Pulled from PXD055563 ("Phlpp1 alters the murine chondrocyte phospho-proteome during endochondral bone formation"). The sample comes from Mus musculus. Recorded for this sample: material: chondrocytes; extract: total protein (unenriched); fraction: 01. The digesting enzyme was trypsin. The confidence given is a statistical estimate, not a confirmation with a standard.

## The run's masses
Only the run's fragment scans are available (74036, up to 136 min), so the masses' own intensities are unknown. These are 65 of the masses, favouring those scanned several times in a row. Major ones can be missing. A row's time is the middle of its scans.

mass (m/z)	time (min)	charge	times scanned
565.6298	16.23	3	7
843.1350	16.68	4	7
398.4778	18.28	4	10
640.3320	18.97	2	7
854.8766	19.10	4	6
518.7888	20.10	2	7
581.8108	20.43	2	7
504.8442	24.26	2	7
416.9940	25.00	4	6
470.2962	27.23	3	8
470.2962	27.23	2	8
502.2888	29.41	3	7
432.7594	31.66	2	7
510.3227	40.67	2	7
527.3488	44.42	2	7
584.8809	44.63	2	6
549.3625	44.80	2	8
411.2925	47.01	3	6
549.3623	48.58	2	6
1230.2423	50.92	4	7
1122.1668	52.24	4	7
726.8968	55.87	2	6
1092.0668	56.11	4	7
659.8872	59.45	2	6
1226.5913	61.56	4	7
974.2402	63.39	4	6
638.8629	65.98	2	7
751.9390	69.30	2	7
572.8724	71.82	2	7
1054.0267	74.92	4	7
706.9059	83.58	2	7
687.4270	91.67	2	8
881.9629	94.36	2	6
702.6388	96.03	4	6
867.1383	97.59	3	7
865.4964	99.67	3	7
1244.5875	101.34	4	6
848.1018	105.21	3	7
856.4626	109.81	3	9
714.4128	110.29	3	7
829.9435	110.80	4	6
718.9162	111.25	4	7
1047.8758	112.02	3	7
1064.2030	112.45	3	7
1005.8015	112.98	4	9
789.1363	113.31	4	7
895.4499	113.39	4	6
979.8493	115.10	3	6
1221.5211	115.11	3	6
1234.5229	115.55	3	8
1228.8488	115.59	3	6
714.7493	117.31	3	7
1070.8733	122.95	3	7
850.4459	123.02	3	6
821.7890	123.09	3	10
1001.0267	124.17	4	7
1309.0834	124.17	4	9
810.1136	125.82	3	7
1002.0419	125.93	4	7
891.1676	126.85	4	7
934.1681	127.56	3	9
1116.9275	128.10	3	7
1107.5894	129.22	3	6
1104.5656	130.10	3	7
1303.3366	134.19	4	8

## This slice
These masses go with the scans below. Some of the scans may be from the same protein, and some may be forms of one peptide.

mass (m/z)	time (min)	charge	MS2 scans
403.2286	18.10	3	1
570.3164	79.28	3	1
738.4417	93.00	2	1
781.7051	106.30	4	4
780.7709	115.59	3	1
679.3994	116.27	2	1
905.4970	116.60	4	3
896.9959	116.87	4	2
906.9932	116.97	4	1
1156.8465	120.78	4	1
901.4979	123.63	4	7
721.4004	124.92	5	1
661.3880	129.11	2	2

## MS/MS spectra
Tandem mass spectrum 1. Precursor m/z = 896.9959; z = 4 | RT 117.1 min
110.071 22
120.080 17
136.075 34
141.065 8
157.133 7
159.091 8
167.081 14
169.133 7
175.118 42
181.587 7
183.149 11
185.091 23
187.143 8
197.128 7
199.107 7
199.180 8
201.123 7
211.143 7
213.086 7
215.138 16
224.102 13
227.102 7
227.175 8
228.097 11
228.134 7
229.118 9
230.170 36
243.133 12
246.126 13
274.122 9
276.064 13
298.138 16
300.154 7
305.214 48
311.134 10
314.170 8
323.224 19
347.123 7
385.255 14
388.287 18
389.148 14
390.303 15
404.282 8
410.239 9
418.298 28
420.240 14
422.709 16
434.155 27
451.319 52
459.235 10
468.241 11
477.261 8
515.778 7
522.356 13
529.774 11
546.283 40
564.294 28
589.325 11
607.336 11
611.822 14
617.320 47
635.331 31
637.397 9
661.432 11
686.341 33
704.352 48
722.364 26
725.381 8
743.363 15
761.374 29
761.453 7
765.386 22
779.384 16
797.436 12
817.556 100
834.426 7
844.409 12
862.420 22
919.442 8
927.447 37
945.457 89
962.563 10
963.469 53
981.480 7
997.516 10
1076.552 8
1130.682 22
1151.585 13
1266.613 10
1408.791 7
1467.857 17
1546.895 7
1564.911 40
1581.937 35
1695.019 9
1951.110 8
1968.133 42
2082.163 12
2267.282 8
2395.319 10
Fragment annotation: no ion series assigned
Peptide call: unknown

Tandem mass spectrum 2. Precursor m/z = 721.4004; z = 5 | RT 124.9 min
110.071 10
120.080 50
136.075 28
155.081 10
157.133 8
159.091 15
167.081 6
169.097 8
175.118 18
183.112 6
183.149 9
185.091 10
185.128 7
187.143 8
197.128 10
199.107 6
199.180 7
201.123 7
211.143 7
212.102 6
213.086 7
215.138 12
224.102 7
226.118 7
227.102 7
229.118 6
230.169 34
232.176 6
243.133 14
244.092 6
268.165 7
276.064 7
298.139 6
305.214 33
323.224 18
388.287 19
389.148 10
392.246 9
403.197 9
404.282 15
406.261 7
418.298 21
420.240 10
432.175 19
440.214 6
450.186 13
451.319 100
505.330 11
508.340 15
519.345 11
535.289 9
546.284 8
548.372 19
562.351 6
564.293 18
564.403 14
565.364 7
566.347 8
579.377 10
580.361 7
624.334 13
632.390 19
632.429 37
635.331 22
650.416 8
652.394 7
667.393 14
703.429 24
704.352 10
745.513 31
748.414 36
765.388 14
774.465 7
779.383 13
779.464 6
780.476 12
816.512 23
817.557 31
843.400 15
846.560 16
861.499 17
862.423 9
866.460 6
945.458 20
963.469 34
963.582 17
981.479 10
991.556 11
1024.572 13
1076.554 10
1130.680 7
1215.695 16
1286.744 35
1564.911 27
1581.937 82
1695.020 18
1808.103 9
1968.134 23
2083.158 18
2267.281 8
Fragment annotation: y1 +R = 175.118, y4 +K[+304.2071]PL = 817.557, y7 +PTD = 1130.680, y11 = 1581.937, y12 +L = 1695.020, y13 +I = 1808.103, y14 +C[+57.0215] = 1968.134, y15 +D = 2083.158, y17 +AL = 2267.281, b1 +[+304.2071]-D = 420.240, b3 +GS = 564.293, b4 +A = 635.331, b6 +SG = 779.383, b8 +TT = 981.479, y11-NH3 = 1564.911, b3-H2O = 546.284, b5-H2O = 704.352, b7-H2O = 862.423, b8-H2O = 963.469, b9-H2O = 1076.554, a1 = 392.246, LDC[+57.0215] internal = 389.148, intact tag = 305.214
Peptide call: [+304.2071]-DGSASGTTLLEALDC[+57.0215]ILPPTRPTDK[+304.2071]PLR, 0.99

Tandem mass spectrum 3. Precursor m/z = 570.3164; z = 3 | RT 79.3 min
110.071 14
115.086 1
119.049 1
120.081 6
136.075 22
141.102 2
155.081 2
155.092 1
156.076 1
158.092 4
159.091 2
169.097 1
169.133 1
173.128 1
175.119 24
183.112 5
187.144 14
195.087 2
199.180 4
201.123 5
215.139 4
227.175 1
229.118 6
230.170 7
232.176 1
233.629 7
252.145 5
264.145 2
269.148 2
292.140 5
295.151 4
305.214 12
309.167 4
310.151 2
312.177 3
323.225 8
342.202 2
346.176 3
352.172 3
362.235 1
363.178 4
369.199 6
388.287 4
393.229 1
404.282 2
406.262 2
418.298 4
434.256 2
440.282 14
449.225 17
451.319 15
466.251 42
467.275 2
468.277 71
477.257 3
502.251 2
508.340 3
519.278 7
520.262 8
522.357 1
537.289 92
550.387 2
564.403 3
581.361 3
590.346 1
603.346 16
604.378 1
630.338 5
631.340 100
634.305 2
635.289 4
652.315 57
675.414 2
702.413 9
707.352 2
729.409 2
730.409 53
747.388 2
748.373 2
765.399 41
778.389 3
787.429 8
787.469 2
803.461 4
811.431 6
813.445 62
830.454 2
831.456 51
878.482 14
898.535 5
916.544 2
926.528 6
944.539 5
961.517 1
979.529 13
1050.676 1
Fragment annotation: y1 +R = 175.119, y2 +H = 312.177, y3 +G = 369.199, y4 +P = 466.251, y4(2+) = 233.629, y5 +A = 537.289, y5(2+) = 269.148, y6 +D = 652.315, y7 +I = 765.399, y8 +I = 878.482, y9 +T = 979.529, b1 +[+304.2071]-Y = 468.277, b2 +Y = 631.340, b3 +V = 730.409, b4 +T = 831.456, b5 +I = 944.539, y1-NH3 = 158.092, y2-NH3 = 295.151, y3-NH3 = 352.172, y4-NH3 = 449.225, y5-NH3 = 520.262, y6-H2O = 634.305, y6-NH3 = 635.289, y7-H2O = 747.388, y7-NH3 = 748.373, y9-H2O = 961.517, b4-H2O = 813.445, b5-H2O = 926.528, a1 = 440.282, a2 = 603.346, a3 = 702.413, a4 = 803.461, a5 = 916.544, AP-CO internal = 141.102, PG internal = 155.081, AP internal = 169.097, VT-CO internal = 173.128, VT-H2O internal = 183.112, TI-CO internal = 187.144, GH internal = 195.087, II-CO internal = 199.180, VT internal = 201.123, TI internal = 215.139, II internal = 227.175, ID internal = 229.118, PGH internal = 292.140, IID internal = 342.202, APGH internal = 363.178, imm. H = 110.071, imm. Y = 136.075, intact tag = 305.214
Peptide call: [+304.2071]-YYVTIIDAPGHR, 0.99

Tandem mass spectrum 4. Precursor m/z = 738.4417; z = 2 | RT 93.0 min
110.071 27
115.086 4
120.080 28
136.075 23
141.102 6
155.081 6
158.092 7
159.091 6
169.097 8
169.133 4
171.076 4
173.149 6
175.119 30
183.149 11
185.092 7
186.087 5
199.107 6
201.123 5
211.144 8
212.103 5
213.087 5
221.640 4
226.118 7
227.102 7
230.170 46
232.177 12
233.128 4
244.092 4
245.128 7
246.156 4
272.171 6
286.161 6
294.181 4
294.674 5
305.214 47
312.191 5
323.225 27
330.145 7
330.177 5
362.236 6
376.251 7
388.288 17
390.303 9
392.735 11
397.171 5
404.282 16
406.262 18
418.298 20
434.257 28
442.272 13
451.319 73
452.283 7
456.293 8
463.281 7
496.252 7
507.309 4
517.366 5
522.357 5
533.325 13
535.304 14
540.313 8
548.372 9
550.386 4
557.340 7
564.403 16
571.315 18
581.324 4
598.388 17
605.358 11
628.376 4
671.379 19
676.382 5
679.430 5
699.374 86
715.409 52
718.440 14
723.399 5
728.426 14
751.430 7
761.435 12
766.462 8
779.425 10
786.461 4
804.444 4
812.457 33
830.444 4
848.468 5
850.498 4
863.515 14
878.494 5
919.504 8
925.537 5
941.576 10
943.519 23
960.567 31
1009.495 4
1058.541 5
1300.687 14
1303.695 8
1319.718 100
Fragment annotation: y1 +K[+304.2071] = 451.319, y2 +F = 598.388, y5 +PFV = 941.576, b1 +[+304.2071]-E = 434.257, b2 +T = 535.304, b4 +PF = 779.425, b5 +V = 878.494, a1 = 406.262, a2 = 507.309, a4 = 751.430, a5 = 850.498, imm. F = 120.080, intact tag = 305.214
Peptide call: [+304.2071]-ETPFVFK[+304.2071], 0.90

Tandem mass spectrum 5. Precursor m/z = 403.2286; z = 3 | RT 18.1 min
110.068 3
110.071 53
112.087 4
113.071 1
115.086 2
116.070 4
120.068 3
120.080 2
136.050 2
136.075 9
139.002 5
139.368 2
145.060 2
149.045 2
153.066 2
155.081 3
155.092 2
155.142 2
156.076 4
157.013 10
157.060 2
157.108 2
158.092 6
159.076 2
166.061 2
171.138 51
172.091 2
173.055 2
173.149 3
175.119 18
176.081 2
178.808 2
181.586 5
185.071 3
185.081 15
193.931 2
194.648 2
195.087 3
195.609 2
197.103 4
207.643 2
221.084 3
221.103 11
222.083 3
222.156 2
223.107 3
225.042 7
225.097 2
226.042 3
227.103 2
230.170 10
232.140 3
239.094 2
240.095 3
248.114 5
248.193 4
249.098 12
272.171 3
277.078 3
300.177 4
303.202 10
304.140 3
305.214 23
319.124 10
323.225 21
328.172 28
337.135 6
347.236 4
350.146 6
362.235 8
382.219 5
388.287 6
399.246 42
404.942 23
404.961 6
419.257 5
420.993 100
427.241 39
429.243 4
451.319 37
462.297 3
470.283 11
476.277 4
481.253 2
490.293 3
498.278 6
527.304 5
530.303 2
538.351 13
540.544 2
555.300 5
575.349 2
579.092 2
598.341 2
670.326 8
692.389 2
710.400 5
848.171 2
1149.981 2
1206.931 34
Fragment annotation: y1 +K[+304.2071] = 451.319, y2 +S = 538.351, y4 +GD = 710.400, b3 +RGN = 328.172, b4 +V = 427.241, b5 +A = 498.278, b6 +G = 555.300, b7 +D = 670.326, y4-H2O = 692.389, y5-H2O(2+) = 382.219, b2-NH3 = 197.103, b3-NH3(2+) = 156.076, b5-NH3 = 481.253, a3 = 300.177, a4 = 399.246, a5 = 470.283, a6 = 527.304, imm. R-NH3 = 112.087, intact tag = 305.214
Peptide call: RGNVAGDSK[+304.2071], 0.99

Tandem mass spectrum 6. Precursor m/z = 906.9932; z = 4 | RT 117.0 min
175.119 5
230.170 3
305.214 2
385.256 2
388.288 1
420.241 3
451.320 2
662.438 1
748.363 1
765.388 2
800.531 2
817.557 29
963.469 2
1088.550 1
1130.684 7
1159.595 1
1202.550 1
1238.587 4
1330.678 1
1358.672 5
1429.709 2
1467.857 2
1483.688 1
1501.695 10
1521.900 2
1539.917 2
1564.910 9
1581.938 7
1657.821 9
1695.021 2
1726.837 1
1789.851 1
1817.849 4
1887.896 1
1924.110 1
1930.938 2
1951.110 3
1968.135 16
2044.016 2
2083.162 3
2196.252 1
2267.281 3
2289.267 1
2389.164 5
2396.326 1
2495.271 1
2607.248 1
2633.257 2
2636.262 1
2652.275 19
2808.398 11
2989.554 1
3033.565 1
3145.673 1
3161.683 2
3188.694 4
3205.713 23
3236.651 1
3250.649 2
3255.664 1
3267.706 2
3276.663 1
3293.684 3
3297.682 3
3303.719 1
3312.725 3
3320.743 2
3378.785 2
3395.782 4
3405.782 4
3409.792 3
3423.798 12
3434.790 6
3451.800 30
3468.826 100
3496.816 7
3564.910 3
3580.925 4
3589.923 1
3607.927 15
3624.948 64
Fragment annotation: y1 +R = 175.119, y3 +PL = 385.256, y4 +K[+304.2071] = 817.557, y7 +PTD = 1130.684, y11 = 1581.938, y12 +L = 1695.021, y14 +C[+57.0215]I = 1968.135, y15 +D = 2083.162, y16 +L = 2196.252, y17 +A = 2267.281, y27 = 3205.713, b1 +[+304.2071]-D = 420.241, b11 = 1358.672, b12 +A = 1429.709, b14 +LD = 1657.821, b15 +C[+57.0215] = 1817.849, b16 +I = 1930.938, b17 +L = 2044.016, b21 = 2495.271, b24 +PTD = 2808.398, y4-NH3 = 800.531, y10-NH3 = 1467.857, y11-NH3 = 1564.910, y14-NH3 = 1951.110, y27-NH3 = 3188.694, b8-H2O = 963.469, b26-NH3 = 3320.743, a11 = 1330.678, a15 = 1789.851, prec = 3624.948, intact tag = 305.214
Peptide call: [+304.2071]-DGSASGTTLLEALDC[+57.0215]ILPPTRPTDK[+304.2071]PLR + a sodium ion in place of a proton (+21.982 Da) (site open), 0.40 or other, 0.60

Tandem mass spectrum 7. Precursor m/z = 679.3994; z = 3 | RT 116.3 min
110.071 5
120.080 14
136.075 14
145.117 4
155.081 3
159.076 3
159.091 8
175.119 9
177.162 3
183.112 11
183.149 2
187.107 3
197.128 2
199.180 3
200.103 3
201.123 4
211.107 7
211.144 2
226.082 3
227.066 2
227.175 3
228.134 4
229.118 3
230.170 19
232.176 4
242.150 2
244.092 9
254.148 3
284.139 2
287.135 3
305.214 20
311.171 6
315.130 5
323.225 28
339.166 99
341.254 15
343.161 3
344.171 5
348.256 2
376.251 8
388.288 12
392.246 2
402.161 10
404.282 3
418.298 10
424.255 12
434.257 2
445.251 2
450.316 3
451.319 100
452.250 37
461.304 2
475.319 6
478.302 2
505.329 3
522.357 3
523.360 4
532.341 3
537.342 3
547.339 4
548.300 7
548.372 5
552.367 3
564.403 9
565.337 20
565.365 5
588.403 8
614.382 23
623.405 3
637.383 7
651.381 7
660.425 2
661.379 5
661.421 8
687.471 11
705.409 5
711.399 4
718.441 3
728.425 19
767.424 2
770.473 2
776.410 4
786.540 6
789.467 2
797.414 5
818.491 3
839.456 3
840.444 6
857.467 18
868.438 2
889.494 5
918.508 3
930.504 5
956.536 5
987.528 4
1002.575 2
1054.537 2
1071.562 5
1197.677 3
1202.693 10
Fragment annotation: y1 +K[+304.2071] = 451.319, y3 +AD = 637.383, y4 +C[+57.0215] = 797.414, b1 +[+304.2071]-A = 376.251, b2 +V = 475.319, b3 +L = 588.403, b4 +V = 687.471, b5 +V = 786.540, a1 = 348.256, imm. W = 159.091, intact tag = 305.214
Peptide call: [+304.2071]-AVLVVLGPWC[+57.0215]ADK[+304.2071], 0.99

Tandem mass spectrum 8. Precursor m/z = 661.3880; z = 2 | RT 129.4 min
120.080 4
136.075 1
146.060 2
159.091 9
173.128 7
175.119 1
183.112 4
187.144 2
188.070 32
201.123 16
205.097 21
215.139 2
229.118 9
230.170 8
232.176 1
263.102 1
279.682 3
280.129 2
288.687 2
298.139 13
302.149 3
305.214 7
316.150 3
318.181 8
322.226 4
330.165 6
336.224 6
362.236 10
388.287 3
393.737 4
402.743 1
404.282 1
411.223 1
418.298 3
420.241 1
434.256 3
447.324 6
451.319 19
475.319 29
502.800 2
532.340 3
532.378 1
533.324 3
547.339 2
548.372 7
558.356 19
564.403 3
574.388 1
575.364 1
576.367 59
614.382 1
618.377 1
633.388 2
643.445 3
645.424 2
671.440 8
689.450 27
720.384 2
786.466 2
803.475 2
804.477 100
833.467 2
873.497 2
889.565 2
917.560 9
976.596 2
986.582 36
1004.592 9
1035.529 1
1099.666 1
Fragment annotation: y1 +W = 205.097, y2 +L = 318.181, b1 +[+304.2071]-G = 362.236, b2 +I = 475.319, b3 +T = 576.367, b4 +I = 689.450, b5 +D = 804.477, b6 +I = 917.560, b7 +S = 1004.592, b3-H2O = 558.356, b4-H2O = 671.440, b5-H2O = 786.466, b7-H2O = 986.582, b8-H2O = 1099.666, a2 = 447.324, a3 = 548.372, a6 = 889.565, a7 = 976.596, IS-CO internal = 173.128, IS-H2O internal = 183.112, IT-CO internal = 187.144, IS internal = 201.123, IT internal = 215.139, ID internal = 229.118, DIS-H2O internal = 298.139, DIS internal = 316.150, TID internal = 330.165, imm. W = 159.091, intact tag = 305.214
Peptide call: [+304.2071]-GITIDISLW, 0.99

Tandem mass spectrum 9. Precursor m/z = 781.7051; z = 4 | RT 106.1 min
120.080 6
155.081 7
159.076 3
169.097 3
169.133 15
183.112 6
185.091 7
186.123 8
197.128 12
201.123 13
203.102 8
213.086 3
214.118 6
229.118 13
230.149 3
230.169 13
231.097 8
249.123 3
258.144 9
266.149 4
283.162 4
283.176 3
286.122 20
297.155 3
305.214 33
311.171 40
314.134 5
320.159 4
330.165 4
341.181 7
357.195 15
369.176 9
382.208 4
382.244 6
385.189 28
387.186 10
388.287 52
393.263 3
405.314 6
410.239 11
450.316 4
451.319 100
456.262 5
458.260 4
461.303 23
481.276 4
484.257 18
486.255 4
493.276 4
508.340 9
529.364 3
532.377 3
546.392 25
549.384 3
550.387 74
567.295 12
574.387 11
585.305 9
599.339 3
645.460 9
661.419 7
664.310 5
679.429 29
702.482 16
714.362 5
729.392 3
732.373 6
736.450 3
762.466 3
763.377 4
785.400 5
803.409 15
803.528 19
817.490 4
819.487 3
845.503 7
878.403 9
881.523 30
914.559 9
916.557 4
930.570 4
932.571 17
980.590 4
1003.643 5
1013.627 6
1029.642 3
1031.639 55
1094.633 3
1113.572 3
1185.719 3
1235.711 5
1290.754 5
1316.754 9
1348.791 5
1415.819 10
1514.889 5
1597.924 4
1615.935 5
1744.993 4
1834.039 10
Fragment annotation: y1 +K[+304.2071] = 451.319, y2 +V = 550.387, y3 +E = 679.429, y5 +TT = 881.523, y6 +V = 980.590, y7 +N = 1094.633, y9 +PV = 1290.754, b2 +VE = 229.118, b3 +T = 330.165, b4 +G = 387.186, b5 +V = 486.255, b6 +L = 599.339, b7 +K[+304.2071] = 1031.639, b9 +PG = 1185.719, b10 +M = 1316.754, b11 +V = 1415.819, b12 +V = 1514.889, b13 +T = 1615.935, b15 +FA = 1834.039, y2-H2O = 532.377, y3-H2O = 661.419, y4-H2O = 762.466, b4-H2O = 369.176, b7-H2O = 1013.627, b13-H2O = 1597.924, b14-H2O = 1744.993, a2 = 201.123, a5 = 458.260, a7 = 1003.643, TGV internal = 258.144, PGM internal = 286.122, PVN internal = 311.171, TFA internal = 320.159, APVN internal = 382.208, PGMV internal = 385.189, PVNV internal = 410.239, PGMVV internal = 484.257, PGMVVT internal = 585.305, VLK[+304.2071] internal = 645.460, GVLK[+304.2071] internal = 702.482, imm. F = 120.080, intact tag = 305.214
Peptide call: VETGVLK[+304.2071]PGMVVTFAPVNVTTEVK[+304.2071], 0.99

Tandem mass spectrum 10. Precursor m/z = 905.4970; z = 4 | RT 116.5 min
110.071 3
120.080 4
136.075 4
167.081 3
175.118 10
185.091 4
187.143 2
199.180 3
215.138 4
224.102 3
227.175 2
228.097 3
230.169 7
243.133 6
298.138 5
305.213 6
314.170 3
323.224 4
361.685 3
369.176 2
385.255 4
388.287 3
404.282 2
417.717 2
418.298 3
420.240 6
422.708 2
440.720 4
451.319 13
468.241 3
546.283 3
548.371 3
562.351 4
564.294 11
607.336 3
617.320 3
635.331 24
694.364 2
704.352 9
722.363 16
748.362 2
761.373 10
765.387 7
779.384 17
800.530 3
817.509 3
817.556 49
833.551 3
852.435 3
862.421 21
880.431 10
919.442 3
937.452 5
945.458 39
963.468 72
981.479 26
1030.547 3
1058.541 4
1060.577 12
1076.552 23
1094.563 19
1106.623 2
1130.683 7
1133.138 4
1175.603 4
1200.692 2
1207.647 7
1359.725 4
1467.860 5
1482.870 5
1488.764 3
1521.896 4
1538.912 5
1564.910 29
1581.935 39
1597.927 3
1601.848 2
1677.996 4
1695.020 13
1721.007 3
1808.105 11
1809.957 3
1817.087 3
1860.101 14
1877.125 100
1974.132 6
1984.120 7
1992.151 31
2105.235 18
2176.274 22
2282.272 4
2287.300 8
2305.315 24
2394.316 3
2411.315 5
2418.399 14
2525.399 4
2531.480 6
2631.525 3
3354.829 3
Fragment annotation: no ion series assigned
Peptide call: not identified

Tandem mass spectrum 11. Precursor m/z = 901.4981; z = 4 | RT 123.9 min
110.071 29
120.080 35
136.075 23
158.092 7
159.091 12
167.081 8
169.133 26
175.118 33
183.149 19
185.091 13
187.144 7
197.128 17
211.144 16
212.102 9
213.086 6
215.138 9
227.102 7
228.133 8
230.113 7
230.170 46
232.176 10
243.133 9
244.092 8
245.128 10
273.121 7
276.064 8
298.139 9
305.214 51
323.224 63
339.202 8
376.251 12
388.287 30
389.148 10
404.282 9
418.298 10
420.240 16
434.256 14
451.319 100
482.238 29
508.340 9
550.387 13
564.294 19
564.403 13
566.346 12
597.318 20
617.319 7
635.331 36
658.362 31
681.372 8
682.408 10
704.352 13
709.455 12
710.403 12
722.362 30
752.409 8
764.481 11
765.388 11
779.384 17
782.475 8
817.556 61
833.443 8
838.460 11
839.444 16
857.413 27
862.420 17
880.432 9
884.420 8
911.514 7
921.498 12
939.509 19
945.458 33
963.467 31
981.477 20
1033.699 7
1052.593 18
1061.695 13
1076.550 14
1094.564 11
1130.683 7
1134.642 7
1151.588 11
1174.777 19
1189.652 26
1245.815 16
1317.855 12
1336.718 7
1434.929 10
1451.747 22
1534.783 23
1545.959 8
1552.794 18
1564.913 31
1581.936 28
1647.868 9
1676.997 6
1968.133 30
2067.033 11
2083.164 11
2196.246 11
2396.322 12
Same neutral mass as scan 2, in a different charge state. The peaks in common include scan 2's b6, b8, y1, y4, y7, y11, y14 and y15.
Fragment annotation: y1 +R = 175.118, y4 +K[+304.2071]PL = 817.556, y7 +PTD = 1130.683, y11 = 1581.936, y14 +C[+57.0215]IL = 1968.133, y15 +D = 2083.164, y16 +L = 2196.246, y18 +EA = 2396.322, b1 +[+304.2071]-D = 420.240, b3 +GS = 564.294, b4 +A = 635.331, b5 +S = 722.362, b6 +G = 779.384, b7 +T = 880.432, b8 +T = 981.477, b9 +L = 1094.564, y1-NH3 = 158.092, y11-NH3 = 1564.913, y12-H2O = 1676.997, b4-H2O = 617.319, b5-H2O = 704.352, b7-H2O = 862.420, b8-H2O = 963.467, b9-H2O = 1076.550, LDC[+57.0215] internal = 389.148, intact tag = 305.214
Peptide call: [+304.2071]-DGSASGTTLLEALDC[+57.0215]ILPPTRPTDK[+304.2071]PLR, 0.99

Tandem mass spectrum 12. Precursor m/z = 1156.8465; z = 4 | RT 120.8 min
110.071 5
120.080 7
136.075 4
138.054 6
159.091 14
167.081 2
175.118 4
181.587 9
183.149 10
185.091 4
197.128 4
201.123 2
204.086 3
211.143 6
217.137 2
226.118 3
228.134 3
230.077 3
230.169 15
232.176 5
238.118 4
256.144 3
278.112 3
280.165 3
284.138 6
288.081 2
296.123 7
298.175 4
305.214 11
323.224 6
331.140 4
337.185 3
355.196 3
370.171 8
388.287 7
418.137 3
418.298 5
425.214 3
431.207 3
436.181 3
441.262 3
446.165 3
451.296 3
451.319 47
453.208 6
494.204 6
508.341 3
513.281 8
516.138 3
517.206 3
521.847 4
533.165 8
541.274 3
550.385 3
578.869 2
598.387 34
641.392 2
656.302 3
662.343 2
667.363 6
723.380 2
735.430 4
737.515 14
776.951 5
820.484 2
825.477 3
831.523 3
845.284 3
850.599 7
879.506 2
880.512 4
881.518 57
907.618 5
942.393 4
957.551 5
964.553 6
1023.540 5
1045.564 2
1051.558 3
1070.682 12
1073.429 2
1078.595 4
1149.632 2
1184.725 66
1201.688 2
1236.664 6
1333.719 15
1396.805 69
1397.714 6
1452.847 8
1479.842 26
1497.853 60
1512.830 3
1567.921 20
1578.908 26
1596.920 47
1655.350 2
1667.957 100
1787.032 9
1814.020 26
Fragment annotation: y1 +K[+304.2071] = 451.319, y2 +F = 598.387, y4 +PW = 881.518, y4(2+) = 441.262, y9 = 1397.714, b1 +[+304.2071]-K[+304.2071] = 737.515, b2 +I = 850.599, b3 +G = 907.618, b4 +Y = 1070.682, b5 +N = 1184.725, b6(2+) +P = 641.392, b7 +D = 1396.805, b8 +T = 1497.853, b9 +V = 1596.920, b10 +A = 1667.957, b12(2+) +FV = 957.551, y5-CH4SO = 964.553, y6-CH4SO = 1078.595, y7-CH4SO = 1149.632, y8-CH4SO = 1236.664, y9-CH4SO = 1333.719, b8-H2O = 1479.842, b9-H2O = 1578.908, b10-H2O(2+) = 825.477, PS-H2O internal = 167.081, PI-CO internal = 183.149, PS internal = 185.091, VP internal = 197.128, TV internal = 201.123, PI internal = 211.143, DN internal = 230.077, PW-CO internal = 256.144, YN internal = 278.112, PIS-H2O internal = 280.165, PW internal = 284.138, PIS internal = 298.175, SGW internal = 331.140, PISG internal = 355.196, PSAN internal = 370.171, GDNM internal = 418.137, PWF internal = 431.207, PSANM[+15.9949] internal = 517.206, PISGW internal = 541.274, imm. F = 120.080, imm. Y = 136.075, imm. W = 159.091, intact tag = 305.214
Peptide call: [+304.2071]-K[+304.2071]IGYNPDTVAFVPISGWNGDNMLEPSANM[+15.9949]PWFK[+304.2071], 0.90

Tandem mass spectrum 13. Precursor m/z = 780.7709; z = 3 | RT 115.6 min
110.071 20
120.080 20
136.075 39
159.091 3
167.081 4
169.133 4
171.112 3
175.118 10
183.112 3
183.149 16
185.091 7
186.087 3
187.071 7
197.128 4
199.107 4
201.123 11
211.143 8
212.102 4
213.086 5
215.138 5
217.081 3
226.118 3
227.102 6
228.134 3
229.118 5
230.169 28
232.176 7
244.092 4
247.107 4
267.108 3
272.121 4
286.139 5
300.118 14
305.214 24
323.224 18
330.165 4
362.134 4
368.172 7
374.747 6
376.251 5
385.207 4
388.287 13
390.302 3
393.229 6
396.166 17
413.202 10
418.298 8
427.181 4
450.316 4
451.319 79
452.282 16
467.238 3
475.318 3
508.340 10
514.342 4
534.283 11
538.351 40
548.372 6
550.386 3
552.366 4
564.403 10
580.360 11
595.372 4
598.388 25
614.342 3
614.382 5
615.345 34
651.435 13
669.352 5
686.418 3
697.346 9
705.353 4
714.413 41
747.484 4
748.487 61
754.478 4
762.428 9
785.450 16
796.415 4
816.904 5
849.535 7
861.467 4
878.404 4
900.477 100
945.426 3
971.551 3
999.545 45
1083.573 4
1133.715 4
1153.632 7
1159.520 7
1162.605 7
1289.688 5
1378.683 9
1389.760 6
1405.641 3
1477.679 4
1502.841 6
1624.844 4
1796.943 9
Fragment annotation: y1 +K[+304.2071] = 451.319, y2 +S = 538.351, y3 +L = 651.435, y4 +P = 748.487, y4(2+) = 374.747, y5 +T = 849.535, b1 +[+304.2071]-F = 452.282, b2 +Y = 615.345, b3 +V = 714.413, b4 +A = 785.450, b5 +D = 900.477, b6 +V = 999.545, b7 +Y = 1162.605, b9 +TD = 1378.683, a3 = 686.418, a6 = 971.551, VA internal = 171.112, LS-H2O internal = 183.112, PL-CO internal = 183.149, AD internal = 187.071, LT-H2O internal = 197.128, TP internal = 199.107, LS internal = 201.123, PL internal = 211.143, LT internal = 215.138, TD internal = 217.081, DL internal = 229.118, VAD internal = 286.139, TDL internal = 330.165, VADV internal = 385.207, imm. F = 120.080, imm. Y = 136.075, intact tag = 305.214
Peptide call: [+304.2071]-FYVADVYTDLTPLSK[+304.2071], 0.99

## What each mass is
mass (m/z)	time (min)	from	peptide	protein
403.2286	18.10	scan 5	RGNVAGDSK[+304.2071]	Eef1a1
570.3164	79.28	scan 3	[+304.2071]-YYVTIIDAPGHR	Eef1a1
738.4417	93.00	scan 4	[+304.2071]-ETPFVFK[+304.2071]	Dicer1
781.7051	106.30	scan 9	VETGVLK[+304.2071]PGMVVTFAPVNVTTEVK[+304.2071]	Eef1a1
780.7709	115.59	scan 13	[+304.2071]-FYVADVYTDLTPLSK[+304.2071]	Dicer1
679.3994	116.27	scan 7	[+304.2071]-AVLVVLGPWC[+57.0215]ADK[+304.2071]	Dicer1
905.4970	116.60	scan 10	unknown	-
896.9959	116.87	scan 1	unknown	-
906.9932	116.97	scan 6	[+304.2071]-DGSASGTTLLEALDC[+57.0215]ILPPTRPTDK[+304.2071]PLR plus a sodium ion in place of a proton (+21.982 Da), site not determined (only a guess)	Eef1a1, if the peptide is right
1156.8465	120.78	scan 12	[+304.2071]-K[+304.2071]IGYNPDTVAFVPISGWNGDNMLEPSANM[+15.9949]PWFK[+304.2071]	Eef1a1
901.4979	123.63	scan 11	[+304.2071]-DGSASGTTLLEALDC[+57.0215]ILPPTRPTDK[+304.2071]PLR	Eef1a1
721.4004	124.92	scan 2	[+304.2071]-DGSASGTTLLEALDC[+57.0215]ILPPTRPTDK[+304.2071]PLR	Eef1a1
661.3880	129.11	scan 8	[+304.2071]-GITIDISLW	Eef1a1 (or a close relative)

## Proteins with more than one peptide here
- Scans 2, 3, 5, 8, 9, 11 and 12: 6 peptides of Elongation factor 1-alpha 1 (Eef1a1, P10126). These scans cover residues 70-78, 85-96, 180-212, 220-247, 267-290 and 322-330 of its 462 residues. 1 of the peptides could also come from a close relative. Scan 6 may belong here too.
- Scans 4, 7 and 13: 3 peptides of Endoribonuclease Dicer (Dicer1, Q8R418). These scans cover residues 308-320, 917-923 and 945-959 of its 1916 residues.